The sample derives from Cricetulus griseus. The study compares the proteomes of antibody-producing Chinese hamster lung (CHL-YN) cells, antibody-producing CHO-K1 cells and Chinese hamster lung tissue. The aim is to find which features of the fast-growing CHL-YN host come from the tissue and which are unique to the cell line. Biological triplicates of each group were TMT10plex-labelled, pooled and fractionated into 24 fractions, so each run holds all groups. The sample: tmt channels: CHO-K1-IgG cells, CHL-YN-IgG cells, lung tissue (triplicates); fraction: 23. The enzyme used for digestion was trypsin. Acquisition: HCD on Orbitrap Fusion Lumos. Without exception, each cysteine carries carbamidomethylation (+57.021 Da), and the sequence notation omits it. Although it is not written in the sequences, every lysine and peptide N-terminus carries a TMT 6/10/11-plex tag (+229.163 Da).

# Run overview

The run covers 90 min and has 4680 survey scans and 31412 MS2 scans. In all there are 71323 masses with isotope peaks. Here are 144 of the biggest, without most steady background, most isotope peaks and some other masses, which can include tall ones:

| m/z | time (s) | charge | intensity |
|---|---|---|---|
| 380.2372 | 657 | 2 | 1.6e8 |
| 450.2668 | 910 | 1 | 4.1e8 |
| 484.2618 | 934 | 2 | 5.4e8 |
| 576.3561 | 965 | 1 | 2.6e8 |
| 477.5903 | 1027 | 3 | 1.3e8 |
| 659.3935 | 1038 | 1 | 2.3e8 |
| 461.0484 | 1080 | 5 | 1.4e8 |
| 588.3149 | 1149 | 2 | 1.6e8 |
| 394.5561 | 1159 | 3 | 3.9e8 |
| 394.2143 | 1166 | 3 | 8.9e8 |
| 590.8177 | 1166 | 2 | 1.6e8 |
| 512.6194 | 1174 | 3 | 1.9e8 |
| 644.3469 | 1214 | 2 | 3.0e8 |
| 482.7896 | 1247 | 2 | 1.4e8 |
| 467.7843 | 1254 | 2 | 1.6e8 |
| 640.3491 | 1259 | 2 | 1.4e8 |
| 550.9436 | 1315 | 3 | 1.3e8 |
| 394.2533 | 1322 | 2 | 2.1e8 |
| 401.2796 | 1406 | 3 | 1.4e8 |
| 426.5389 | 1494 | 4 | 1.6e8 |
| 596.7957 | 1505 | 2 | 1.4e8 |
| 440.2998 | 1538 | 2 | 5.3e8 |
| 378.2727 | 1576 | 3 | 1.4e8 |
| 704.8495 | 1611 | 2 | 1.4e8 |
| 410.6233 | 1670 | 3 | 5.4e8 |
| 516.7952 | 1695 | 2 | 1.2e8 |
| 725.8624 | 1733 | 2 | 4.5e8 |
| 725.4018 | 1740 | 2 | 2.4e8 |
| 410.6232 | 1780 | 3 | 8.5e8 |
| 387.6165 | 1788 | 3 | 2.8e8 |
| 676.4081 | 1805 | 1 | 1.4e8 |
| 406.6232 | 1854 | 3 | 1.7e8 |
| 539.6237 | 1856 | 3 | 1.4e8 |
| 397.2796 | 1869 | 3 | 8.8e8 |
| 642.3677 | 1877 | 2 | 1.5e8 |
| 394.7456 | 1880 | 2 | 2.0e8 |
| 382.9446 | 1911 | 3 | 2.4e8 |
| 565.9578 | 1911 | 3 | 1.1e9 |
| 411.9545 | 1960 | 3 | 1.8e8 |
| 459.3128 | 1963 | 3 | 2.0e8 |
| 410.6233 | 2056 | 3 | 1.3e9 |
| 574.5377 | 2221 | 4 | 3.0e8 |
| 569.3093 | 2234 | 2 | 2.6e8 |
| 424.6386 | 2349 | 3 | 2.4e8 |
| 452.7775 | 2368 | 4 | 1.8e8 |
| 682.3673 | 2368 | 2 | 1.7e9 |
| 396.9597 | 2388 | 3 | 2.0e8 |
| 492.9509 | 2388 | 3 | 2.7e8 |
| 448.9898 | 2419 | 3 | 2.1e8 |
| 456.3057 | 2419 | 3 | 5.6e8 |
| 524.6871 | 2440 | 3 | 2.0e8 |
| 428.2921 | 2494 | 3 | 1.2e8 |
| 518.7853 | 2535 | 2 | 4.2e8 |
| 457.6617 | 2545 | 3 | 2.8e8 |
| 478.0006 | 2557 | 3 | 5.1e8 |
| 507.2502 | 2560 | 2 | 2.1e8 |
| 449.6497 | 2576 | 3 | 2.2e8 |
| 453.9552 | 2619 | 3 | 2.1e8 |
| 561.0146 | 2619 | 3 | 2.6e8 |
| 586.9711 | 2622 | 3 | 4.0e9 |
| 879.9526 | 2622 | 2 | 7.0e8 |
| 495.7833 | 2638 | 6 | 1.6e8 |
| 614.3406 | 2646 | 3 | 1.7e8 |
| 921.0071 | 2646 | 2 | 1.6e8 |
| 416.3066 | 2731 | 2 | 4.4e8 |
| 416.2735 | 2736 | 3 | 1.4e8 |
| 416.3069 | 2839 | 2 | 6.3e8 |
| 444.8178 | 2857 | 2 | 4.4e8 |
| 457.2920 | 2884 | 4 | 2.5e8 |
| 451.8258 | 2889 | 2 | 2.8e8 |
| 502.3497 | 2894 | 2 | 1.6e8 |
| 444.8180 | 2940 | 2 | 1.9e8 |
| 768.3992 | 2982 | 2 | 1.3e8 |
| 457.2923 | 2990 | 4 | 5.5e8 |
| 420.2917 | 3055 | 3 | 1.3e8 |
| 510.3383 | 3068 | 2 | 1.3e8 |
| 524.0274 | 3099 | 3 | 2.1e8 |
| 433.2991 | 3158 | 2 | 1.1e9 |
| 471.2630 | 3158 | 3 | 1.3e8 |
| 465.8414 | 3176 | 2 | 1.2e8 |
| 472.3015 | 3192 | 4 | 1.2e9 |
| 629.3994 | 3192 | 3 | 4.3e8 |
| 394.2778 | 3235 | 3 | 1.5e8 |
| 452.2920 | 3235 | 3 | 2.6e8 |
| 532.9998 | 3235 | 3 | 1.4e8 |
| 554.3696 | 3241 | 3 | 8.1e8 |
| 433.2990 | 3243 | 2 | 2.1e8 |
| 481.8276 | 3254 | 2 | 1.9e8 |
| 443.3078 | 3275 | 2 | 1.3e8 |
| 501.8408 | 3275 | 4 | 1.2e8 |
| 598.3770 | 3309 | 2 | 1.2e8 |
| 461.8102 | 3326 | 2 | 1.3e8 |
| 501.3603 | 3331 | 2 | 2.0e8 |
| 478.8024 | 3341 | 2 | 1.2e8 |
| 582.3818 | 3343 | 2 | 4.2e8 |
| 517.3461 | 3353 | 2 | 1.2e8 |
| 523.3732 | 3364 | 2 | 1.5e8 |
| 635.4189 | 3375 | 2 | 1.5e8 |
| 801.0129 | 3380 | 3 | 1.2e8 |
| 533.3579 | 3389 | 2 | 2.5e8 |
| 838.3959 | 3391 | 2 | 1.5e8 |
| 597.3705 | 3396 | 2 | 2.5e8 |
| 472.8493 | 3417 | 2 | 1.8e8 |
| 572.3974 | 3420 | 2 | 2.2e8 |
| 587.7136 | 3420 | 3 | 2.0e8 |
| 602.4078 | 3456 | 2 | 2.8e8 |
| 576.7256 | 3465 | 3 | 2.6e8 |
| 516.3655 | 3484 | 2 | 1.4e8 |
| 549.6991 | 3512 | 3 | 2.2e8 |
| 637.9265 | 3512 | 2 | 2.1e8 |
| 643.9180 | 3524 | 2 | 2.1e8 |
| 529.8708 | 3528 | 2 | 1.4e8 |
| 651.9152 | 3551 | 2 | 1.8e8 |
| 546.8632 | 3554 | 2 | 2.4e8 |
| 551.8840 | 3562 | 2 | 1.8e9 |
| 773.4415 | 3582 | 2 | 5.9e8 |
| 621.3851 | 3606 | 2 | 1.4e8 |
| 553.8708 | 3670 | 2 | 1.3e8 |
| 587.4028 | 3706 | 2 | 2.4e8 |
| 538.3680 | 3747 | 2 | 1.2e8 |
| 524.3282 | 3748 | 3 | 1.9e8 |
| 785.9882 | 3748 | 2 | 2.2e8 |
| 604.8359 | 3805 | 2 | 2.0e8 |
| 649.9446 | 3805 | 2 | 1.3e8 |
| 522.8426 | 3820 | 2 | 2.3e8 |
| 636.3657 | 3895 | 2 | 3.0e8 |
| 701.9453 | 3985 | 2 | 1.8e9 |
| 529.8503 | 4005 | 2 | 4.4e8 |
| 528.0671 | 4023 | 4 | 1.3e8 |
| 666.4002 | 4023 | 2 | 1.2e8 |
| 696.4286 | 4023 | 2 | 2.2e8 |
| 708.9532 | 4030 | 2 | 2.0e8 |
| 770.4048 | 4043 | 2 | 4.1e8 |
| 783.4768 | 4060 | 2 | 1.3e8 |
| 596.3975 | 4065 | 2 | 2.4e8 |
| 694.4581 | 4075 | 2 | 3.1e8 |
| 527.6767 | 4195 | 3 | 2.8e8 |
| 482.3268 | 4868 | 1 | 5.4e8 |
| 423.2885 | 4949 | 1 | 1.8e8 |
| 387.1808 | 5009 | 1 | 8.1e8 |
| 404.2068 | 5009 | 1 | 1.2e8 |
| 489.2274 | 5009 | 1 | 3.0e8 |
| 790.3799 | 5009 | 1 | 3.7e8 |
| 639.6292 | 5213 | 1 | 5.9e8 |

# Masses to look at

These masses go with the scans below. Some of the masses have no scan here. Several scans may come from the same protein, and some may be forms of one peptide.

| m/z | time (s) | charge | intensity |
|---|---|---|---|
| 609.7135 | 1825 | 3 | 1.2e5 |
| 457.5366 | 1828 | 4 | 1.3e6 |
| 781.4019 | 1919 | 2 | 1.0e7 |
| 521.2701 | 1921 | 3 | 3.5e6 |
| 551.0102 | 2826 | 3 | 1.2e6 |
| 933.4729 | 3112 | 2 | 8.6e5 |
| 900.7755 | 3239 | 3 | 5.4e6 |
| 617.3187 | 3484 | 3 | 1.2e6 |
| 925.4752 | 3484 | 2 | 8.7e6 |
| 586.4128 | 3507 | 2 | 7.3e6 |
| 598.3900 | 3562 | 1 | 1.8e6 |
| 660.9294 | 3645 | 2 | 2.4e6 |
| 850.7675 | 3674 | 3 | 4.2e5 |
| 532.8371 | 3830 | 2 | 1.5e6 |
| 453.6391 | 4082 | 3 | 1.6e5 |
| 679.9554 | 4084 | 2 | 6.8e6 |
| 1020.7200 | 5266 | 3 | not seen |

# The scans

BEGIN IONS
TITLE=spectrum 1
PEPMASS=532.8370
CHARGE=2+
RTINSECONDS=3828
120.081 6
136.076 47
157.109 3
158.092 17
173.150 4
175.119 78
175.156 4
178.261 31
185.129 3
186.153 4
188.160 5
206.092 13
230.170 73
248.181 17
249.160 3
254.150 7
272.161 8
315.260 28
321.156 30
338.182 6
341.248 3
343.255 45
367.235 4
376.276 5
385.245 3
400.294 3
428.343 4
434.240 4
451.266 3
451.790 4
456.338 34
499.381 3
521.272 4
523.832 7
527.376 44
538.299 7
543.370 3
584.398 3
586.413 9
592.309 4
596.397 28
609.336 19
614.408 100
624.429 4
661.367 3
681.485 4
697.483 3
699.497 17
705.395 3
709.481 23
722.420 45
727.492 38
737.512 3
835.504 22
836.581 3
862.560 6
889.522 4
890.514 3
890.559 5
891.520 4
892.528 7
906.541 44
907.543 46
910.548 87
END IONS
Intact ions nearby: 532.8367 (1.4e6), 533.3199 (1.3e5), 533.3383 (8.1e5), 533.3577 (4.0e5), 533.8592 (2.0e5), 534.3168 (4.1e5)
Peak labels: 136.076 imm. Y, 157.109 y1-H2O, 158.092 y1-NH3, 175.119 y1, 185.129 LA internal, 230.170 tag ion, 254.150 LAS-H2O internal, 272.161 LAS internal, 315.260 a1, 321.156 y2-NH3, 338.182 y2, 343.255 b1, 385.245 LASL internal, 428.343 a2, 434.240 y3-NH3, 451.266 y3, 456.338 b2, 499.381 a3, 521.272 y4-NH3, 523.832 p-H2O 2+, 527.376 b3, 538.299 y4, 586.413 a4, 592.309 y5-NH3, 596.397 b4-H2O, 609.336 y5, 614.408 b4, 699.497 a5, 705.395 y6-NH3, 709.481 b5-H2O, 722.420 y6, 727.492 b5, 862.560 a6, 890.559 b6
Suggested sequence: LLASLYR
Estimated probability: 99%
Alternative assignments: n/a
Protein: Nuclear pore complex protein (Nup107, G3GY25)

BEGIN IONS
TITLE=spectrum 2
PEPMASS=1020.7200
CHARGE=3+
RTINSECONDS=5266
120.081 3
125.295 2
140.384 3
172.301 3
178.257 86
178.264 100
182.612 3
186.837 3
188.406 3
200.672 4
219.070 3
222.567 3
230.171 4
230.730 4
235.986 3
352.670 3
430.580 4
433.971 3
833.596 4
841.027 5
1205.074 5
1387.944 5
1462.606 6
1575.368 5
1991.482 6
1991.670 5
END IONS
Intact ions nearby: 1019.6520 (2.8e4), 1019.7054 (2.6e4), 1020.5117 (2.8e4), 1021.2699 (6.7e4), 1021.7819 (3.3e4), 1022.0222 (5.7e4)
Peak labels: nothing assigned
Suggested sequence: no confident match

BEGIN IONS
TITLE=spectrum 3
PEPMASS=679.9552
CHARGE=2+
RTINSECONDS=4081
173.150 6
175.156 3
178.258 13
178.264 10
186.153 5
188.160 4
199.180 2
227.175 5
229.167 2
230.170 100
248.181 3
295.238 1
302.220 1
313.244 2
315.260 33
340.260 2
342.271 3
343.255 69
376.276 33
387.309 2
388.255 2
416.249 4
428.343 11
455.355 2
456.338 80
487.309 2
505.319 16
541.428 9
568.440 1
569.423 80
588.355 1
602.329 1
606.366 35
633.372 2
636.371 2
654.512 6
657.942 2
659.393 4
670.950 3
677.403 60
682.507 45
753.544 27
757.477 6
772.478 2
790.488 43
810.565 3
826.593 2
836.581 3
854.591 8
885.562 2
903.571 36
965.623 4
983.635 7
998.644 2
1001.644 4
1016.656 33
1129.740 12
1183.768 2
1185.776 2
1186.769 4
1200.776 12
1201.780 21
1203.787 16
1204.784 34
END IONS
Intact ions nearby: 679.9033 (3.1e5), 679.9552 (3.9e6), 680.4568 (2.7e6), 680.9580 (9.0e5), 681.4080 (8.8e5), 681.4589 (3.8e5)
Peak labels: 199.180 LL-CO internal, 227.175 LL internal, 230.170 tag ion, 315.260 a1, 340.260 LLI internal, 343.255 b1, 376.276 y1, 428.343 a2, 456.338 b2, 487.309 y2-H2O, 505.319 y2, 541.428 a3, 569.423 b3, 588.355 y3-H2O, 606.366 y3, 654.512 a4, 659.393 y4-H2O, 670.950 p-H2O 2+, 677.403 y4, 682.507 b4, 753.544 b5, 772.478 y5-H2O, 790.488 y5, 826.593 a6, 836.581 b6-H2O, 854.591 b6, 885.562 y6-H2O, 903.571 y6, 965.623 b7-H2O, 983.635 b7, 998.644 y7-H2O, 1016.656 y7
Suggested sequence: LLLIATEK
Estimated probability: 99%
Alternative assignments: n/a
Protein: Anillin (Anln, A0A9J7JNQ8)

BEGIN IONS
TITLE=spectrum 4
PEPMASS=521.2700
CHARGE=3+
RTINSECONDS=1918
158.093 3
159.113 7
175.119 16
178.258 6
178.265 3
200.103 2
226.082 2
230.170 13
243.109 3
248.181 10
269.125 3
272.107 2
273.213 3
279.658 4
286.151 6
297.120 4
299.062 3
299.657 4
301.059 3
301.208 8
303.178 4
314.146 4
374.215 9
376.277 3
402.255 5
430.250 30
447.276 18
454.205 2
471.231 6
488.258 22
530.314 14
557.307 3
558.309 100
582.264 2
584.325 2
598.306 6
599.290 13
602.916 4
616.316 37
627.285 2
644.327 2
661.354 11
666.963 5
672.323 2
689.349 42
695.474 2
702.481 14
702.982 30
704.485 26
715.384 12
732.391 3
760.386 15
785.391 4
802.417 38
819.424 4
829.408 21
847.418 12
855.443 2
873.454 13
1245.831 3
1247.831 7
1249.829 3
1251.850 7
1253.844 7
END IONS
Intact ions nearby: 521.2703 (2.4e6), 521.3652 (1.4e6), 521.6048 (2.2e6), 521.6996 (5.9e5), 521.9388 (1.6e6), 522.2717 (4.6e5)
Peak labels: 158.093 y1-NH3, 175.119 y1, 200.103 AQ internal, 230.170 tag ion, 243.109 QN internal, 273.213 a1, 286.151 y2-NH3, 301.208 b1, 303.178 y2, 314.146 QNA internal, 374.215 y3, 402.255 a2, 430.250 b2, 471.231 y4-NH3, 488.258 y4, 530.314 a3, 558.309 b3, 599.290 y5-NH3, 616.316 y5, 661.354 a4, 672.323 b4-NH3, 689.349 b4, 715.384 y6, 732.391 a5, 760.386 b5, 785.391 y7-NH3, 802.417 y7, 819.424 a6, 829.408 b6-H2O, 847.418 b6, 855.443 y8-H2O, 873.454 y8
Suggested sequence: AEQMASVQNAQR
Estimated probability: 99%
Alternative assignments: n/a
Protein: Tight junction protein 2 (LOC107976993, A0A8C2MZK3)

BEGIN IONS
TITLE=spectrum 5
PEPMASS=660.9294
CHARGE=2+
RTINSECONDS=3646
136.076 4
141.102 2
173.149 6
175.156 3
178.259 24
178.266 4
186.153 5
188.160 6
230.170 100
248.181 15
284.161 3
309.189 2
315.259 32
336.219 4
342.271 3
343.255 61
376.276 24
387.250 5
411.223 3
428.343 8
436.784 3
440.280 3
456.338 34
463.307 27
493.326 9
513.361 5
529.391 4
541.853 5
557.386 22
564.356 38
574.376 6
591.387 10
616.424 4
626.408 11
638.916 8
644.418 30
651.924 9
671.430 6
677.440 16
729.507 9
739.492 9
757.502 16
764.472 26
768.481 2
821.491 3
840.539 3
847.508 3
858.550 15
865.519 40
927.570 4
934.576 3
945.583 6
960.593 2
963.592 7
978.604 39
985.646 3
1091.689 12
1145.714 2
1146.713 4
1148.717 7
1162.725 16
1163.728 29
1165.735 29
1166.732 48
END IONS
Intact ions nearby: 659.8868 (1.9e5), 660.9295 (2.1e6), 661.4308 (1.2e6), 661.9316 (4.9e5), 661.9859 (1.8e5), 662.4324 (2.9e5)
Peak labels: 230.170 tag ion, 315.259 a1, 343.255 b1, 376.276 y1, 428.343 a2, 456.338 b2, 463.307 y2, 529.391 a3, 557.386 b3, 564.356 y3, 616.424 a4, 626.408 b4-H2O, 644.418 b4, 651.924 p-H2O 2+, 677.440 y4, 729.507 a5, 739.492 b5-H2O, 757.502 b5, 764.472 y5, 840.539 b6-H2O, 847.508 y6-H2O, 858.550 b6, 865.519 y6, 927.570 b7-H2O, 945.583 b7, 960.593 y7-H2O, 978.604 y7
Suggested sequence: LLTSITSK
Estimated probability: 99%
Alternative assignments: n/a
Protein: Anillin (Anln, A0A9J7JNQ8)

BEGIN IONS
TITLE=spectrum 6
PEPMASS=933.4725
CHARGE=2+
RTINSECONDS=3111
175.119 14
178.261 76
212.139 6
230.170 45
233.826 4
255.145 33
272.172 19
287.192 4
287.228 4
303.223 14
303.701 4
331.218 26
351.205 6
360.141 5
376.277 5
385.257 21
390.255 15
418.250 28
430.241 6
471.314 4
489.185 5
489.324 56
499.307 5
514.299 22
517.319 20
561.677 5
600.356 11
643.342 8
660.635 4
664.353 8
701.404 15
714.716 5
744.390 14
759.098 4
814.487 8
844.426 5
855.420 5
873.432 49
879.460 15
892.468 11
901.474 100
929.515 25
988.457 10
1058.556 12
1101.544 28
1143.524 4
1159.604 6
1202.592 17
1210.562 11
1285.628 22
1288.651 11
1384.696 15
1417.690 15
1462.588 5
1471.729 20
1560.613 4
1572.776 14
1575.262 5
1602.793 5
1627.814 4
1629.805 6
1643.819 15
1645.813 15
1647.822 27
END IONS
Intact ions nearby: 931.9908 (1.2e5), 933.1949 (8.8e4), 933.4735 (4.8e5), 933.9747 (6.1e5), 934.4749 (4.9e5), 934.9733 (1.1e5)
Peak labels: 175.119 y1, 230.170 tag ion, 255.145 y2-NH3, 272.172 y2, 303.223 a1, 331.218 b1, 360.141 ETE internal, 385.257 y3, 390.255 a2, 418.250 b2, 489.185 ETEE internal, 489.324 a3, 499.307 b3-H2O, 514.299 y4, 517.319 b3, 600.356 b4-CH4SO, 643.342 y5, 664.353 b4, 701.404 b5-CH4SO, 744.390 y6, 814.487 b6-CH4SO, 855.420 y7-H2O, 873.432 y7, 901.474 p-CH4SO 2+, 929.515 b7-CH4SO, 988.457 y8, 1058.556 b8-CH4SO, 1101.544 y9, 1159.604 b9-CH4SO, 1202.592 y10, 1285.628 y11-CH4SO, 1288.651 b10-CH4SO, 1384.696 y12-CH4SO, 1417.690 b11-CH4SO, 1471.729 y13-CH4SO
Suggested sequence: TSVM[Oxidation]TLDETEELPR
Estimated probability: 99%
Alternative assignments: n/a
Protein: Nuclear pore complex protein (Nup107, G3GY25)

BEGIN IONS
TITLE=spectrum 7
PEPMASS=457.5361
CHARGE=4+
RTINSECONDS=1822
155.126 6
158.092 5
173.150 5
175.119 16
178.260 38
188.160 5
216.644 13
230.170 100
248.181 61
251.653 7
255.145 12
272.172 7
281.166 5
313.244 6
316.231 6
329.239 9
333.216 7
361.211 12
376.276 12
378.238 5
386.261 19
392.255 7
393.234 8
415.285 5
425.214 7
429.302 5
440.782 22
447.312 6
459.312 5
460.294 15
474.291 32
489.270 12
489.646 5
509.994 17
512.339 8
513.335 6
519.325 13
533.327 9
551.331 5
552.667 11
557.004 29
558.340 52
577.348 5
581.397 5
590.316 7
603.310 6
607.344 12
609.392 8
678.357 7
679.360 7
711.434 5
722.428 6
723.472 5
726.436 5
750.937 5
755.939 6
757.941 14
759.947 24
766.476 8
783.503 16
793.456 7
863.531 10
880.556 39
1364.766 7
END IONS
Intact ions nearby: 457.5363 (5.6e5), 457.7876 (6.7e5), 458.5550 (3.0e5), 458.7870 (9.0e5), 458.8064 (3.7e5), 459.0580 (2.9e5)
Peak labels: 158.092 y1-NH3, 175.119 y1, 230.170 tag ion, 255.145 y2-NH3, 272.172 y2, 333.216 a1, 361.211 b1, 392.255 y5 2+, 440.782 y6 2+, 474.291 b4 2+, 489.270 b2, 489.646 y9 3+, 512.339 PGK internal, 519.325 b8 3+, 590.316 b3, 609.392 KPPG internal, 766.476 y5-NH3, 783.503 y5, 863.531 y6-NH3, 880.556 y6
Suggested sequence: MQTKPPGKPR
Estimated probability: 99%
Alternative assignments: n/a
Protein: U3 small nucleolar ribonucleoprotein protein MPP10 (Mphosph10, A0A061IAD5)

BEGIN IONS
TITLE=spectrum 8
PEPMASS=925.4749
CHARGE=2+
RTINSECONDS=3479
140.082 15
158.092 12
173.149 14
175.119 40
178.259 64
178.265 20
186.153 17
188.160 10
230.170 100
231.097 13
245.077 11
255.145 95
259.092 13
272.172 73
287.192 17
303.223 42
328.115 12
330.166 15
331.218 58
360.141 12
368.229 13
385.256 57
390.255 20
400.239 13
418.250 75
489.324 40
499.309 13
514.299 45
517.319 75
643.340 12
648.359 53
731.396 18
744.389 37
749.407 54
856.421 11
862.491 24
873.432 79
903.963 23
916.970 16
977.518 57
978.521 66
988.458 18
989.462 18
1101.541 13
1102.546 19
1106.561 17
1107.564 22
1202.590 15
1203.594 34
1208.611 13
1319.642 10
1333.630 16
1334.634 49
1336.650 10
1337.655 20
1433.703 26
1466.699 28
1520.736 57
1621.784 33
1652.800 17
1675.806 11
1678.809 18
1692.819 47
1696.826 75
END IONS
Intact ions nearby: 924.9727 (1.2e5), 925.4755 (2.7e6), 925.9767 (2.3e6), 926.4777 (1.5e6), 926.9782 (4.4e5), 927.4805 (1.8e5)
Compared with scan 6, this peptide measures about 16.00 Da lighter. Shared peaks include that scan's y3, y4, y5, y6, y7, y8, y9 and y10. Shifted by that mass: that scan's b4 to 648.359.
Peak labels: 158.092 y1-NH3, 175.119 y1, 230.170 tag ion, 231.097 ET internal, 245.077 DE internal, 255.145 y2-NH3, 259.092 EE internal, 272.172 y2, 303.223 a1, 330.166 TLD internal, 331.218 b1, 360.141 ETE internal, 368.229 y3-NH3, 385.256 y3, 390.255 a2, 400.239 b2-H2O, 418.250 b2, 489.324 a3, 499.309 b3-H2O, 514.299 y4, 517.319 b3, 643.340 y5, 648.359 b4, 731.396 b5-H2O, 744.389 y6, 749.407 b5, 862.491 b6, 873.432 y7, 977.518 b7, 978.521 b7 isotope, 988.458 y8, 989.462 y8 isotope, 1101.541 y9, 1106.561 b8, 1107.564 b8 isotope, 1202.590 y10, 1333.630 y11, 1336.650 b10
Suggested sequence: TSVMTLDETEELPR
Estimated probability: 99%
Alternative assignments: n/a
Protein: Nuclear pore complex protein (Nup107, G3GY25)

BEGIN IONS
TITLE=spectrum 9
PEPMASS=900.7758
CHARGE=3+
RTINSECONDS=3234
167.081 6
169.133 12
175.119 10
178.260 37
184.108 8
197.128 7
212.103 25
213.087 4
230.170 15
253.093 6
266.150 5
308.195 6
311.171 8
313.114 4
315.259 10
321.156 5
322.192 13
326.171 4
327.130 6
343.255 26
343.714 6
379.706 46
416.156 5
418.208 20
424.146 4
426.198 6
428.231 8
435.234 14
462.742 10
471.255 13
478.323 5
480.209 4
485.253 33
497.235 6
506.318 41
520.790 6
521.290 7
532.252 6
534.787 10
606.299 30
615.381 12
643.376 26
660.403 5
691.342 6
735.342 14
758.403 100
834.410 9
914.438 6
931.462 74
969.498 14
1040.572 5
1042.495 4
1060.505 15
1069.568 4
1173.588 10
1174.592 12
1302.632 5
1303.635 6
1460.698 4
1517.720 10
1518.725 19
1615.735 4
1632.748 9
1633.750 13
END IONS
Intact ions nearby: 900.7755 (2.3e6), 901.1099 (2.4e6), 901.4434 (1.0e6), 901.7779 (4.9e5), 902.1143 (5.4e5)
Peak labels: 169.133 PV-CO internal, 175.119 y1, 184.108 PN-CO internal, 197.128 PV internal, 212.103 PN internal, 213.087 DP internal, 230.170 tag ion, 253.093 HD internal, 311.171 PNV internal, 315.259 a1, 321.156 y2-NH3, 322.192 b3 2+, 326.171 EPV internal, 327.130 DPN internal, 343.255 b1, 379.706 b4 2+, 416.156 YHD internal, 418.208 y3-NH3, 426.198 DPNV internal, 428.231 b5 2+, 435.234 y3, 478.323 a2, 485.253 b6 2+, 497.235 PVEGN internal, 506.318 b2, 532.252 y4-NH3, 534.787 b7 2+, 606.299 y5, 615.381 a3, 643.376 b3, 735.342 y6, 758.403 b4, 834.410 y7, 914.438 y8-NH3, 931.462 y8, 969.498 b6, 1042.495 y9-H2O, 1060.505 y9, 1173.588 y10, 1174.592 y10 isotope, 1302.632 y11, 1303.635 y11 isotope, 1460.698 y13, 1517.720 y14, 1615.735 y15-NH3, 1632.748 y15, 1633.750 y15 isotope
Suggested sequence: LYHDPNVN[Deamidated]GGTELEPVEGNPYR
Estimated probability: 98%
Alternative assignments: n/a
Protein: Nuclear pore complex protein (Nup107, G3GY25)

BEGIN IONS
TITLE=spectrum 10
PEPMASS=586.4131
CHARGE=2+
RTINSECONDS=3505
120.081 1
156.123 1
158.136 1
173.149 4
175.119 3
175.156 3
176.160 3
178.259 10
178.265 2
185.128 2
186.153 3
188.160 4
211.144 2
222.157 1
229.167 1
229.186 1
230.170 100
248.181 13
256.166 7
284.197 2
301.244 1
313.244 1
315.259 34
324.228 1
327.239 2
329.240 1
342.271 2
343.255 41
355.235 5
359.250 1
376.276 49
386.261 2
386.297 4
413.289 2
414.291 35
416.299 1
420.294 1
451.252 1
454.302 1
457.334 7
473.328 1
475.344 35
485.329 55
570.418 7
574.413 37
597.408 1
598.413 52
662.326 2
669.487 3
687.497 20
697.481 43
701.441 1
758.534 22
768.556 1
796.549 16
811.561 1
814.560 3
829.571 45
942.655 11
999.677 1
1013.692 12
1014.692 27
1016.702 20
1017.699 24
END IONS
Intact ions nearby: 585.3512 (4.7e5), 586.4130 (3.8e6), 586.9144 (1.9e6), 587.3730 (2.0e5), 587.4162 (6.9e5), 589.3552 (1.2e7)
Peak labels: 185.128 AI internal, 230.170 tag ion, 256.166 AAI internal, 284.197 AIV internal, 315.259 a1, 343.255 b1, 355.235 AAIV internal, 359.250 y1-NH3, 376.276 y1, 386.297 a2, 414.291 b2, 457.334 a3, 475.344 y2, 485.329 b3, 570.418 a4, 574.413 y3, 598.413 b4, 669.487 y4-H2O, 687.497 y4, 697.481 b5, 758.534 y5, 768.556 a6, 796.549 b6, 829.571 y6
Suggested sequence: IAAIVVK
Estimated probability: 99%
Alternative assignments: n/a
Protein: Tight junction protein 2 (LOC107976993, A0A8C2MZK3)

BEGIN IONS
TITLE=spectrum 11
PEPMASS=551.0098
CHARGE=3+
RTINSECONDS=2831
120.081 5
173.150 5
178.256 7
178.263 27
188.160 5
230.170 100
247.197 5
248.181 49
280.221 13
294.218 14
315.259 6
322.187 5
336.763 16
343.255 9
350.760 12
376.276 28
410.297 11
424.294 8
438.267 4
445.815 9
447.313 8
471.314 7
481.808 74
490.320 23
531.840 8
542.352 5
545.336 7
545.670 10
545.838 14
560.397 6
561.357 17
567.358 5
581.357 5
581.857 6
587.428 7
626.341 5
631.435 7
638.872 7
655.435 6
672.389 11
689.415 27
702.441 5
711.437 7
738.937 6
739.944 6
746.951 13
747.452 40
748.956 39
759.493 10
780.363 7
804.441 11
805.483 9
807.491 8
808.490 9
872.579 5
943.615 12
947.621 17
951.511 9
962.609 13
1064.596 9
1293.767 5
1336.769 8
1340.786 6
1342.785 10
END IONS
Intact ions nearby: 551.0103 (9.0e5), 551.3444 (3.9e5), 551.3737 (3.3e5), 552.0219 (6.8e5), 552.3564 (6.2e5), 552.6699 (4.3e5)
Peak labels: 120.081 imm. F, 230.170 tag ion, 294.218 b1 2+, 350.760 b2 2+, 376.276 y1, 424.294 b3 2+, 481.808 b4 2+, 490.320 y2, 545.336 p-NH3 3+, 545.670 p-NH3 3+ isotope, 545.838 b5 2+, 561.357 y3, 581.357 b6 2+, 581.857 b6 2+ isotope, 587.428 b1, 672.389 y4-NH3, 689.415 y4, 804.441 y5, 951.511 y6, 962.609 b4, 1064.596 y7
Suggested sequence: KLFDQANK
Estimated probability: 99%
Alternative assignments: n/a
Protein: Tight junction protein 2 (LOC107976993, A0A8C2MZK3)

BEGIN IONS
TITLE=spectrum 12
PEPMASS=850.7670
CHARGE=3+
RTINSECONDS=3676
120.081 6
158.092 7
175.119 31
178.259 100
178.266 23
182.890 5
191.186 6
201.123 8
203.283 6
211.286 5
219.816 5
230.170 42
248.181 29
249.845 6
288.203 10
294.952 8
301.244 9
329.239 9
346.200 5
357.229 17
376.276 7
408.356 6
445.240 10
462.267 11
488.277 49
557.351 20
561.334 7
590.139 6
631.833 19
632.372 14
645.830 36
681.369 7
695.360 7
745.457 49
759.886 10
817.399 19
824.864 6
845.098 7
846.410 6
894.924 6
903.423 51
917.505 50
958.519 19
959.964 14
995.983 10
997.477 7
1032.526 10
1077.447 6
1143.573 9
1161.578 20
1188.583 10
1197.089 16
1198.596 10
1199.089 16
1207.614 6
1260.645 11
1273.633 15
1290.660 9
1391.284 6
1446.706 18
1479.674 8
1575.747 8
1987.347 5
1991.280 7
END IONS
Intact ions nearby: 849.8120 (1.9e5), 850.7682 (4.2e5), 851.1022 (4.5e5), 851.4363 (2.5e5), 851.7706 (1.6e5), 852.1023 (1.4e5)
Peak labels: 120.081 imm. F, 158.092 y1-NH3, 175.119 y1, 201.123 SI internal, 230.170 tag ion, 288.203 y2, 301.244 a1, 329.239 b1, 357.229 b4 2+, 445.240 y4-NH3, 462.267 y4, 488.277 b6 2+, 557.351 b3, 561.334 y5, 632.372 y6, 645.830 b9 2+, 695.360 b10 2+, 745.457 y7, 759.886 b11 2+, 817.399 b12 2+, 845.098 p-NH3 3+, 903.423 b14 2+, 917.505 y9, 958.519 b6-NH3, 959.964 b15 2+, 997.477 y18 2+, 1032.526 y10, 1143.573 y11-H2O, 1161.578 y11, 1188.583 b20 2+, 1260.645 y12, 1273.633 b9-NH3, 1290.660 b9, 1446.706 y14, 1575.747 y15
Suggested sequence: VIDRFDEGEVEDGDLAVSSIR
Estimated probability: 99%
Alternative assignments: n/a
Protein: Apoptosis antagonizing transcription factor (Aatf, A0A8C2LHT3)

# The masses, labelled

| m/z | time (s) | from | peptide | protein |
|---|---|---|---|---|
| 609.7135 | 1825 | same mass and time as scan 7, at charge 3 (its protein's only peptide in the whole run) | MQTKPPGKPR | Mphosph10 (rests on one peptide) |
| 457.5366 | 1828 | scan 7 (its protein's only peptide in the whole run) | MQTKPPGKPR | Mphosph10 (rests on one peptide) |
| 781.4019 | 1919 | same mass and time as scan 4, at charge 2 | AEQMASVQNAQR | Tight junction protein 2 (A0A8C2MZK3) |
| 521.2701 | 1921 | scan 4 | AEQMASVQNAQR | Tight junction protein 2 (A0A8C2MZK3) |
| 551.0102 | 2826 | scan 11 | KLFDQANK | Tight junction protein 2 (A0A8C2MZK3) |
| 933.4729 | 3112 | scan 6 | TSVM[Oxidation]TLDETEELPR | Nup107 |
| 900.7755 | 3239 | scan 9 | LYHDPNVN[Deamidated]GGTELEPVEGNPYR | Nup107 |
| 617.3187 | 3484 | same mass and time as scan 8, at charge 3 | TSVMTLDETEELPR | Nup107 |
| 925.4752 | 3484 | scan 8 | TSVMTLDETEELPR | Nup107 |
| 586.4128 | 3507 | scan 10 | IAAIVVK | Tight junction protein 2 (A0A8C2MZK3) |
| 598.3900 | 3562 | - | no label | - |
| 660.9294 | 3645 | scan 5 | LLTSITSK | Anln |
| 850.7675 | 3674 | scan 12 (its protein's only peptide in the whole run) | VIDRFDEGEVEDGDLAVSSIR | Aatf (rests on one peptide) |
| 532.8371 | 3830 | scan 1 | LLASLYR | Nup107 |
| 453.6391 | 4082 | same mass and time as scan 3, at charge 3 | LLLIATEK | Anln |
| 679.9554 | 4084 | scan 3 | LLLIATEK | Anln |
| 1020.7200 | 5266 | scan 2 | no label | - |

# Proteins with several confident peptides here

- Scans 1, 6, 8 and 9: 3 peptides of Nuclear pore complex protein (Nup107, G3GY25). These scans cover residues 227-233, 389-410 and 473-486 of its 931 residues.
- Scans 3 and 5: 2 peptides of Anillin (Anln, A0A9J7JNQ8). These scans cover residues 757-764 and 907-914 of its 1139 residues.
- Scans 4, 10 and 11: 3 peptides of Tight junction protein 2 (LOC107976993, A0A8C2MZK3). These scans cover residues 111-117, 666-677 and 839-846 of its 1184 residues.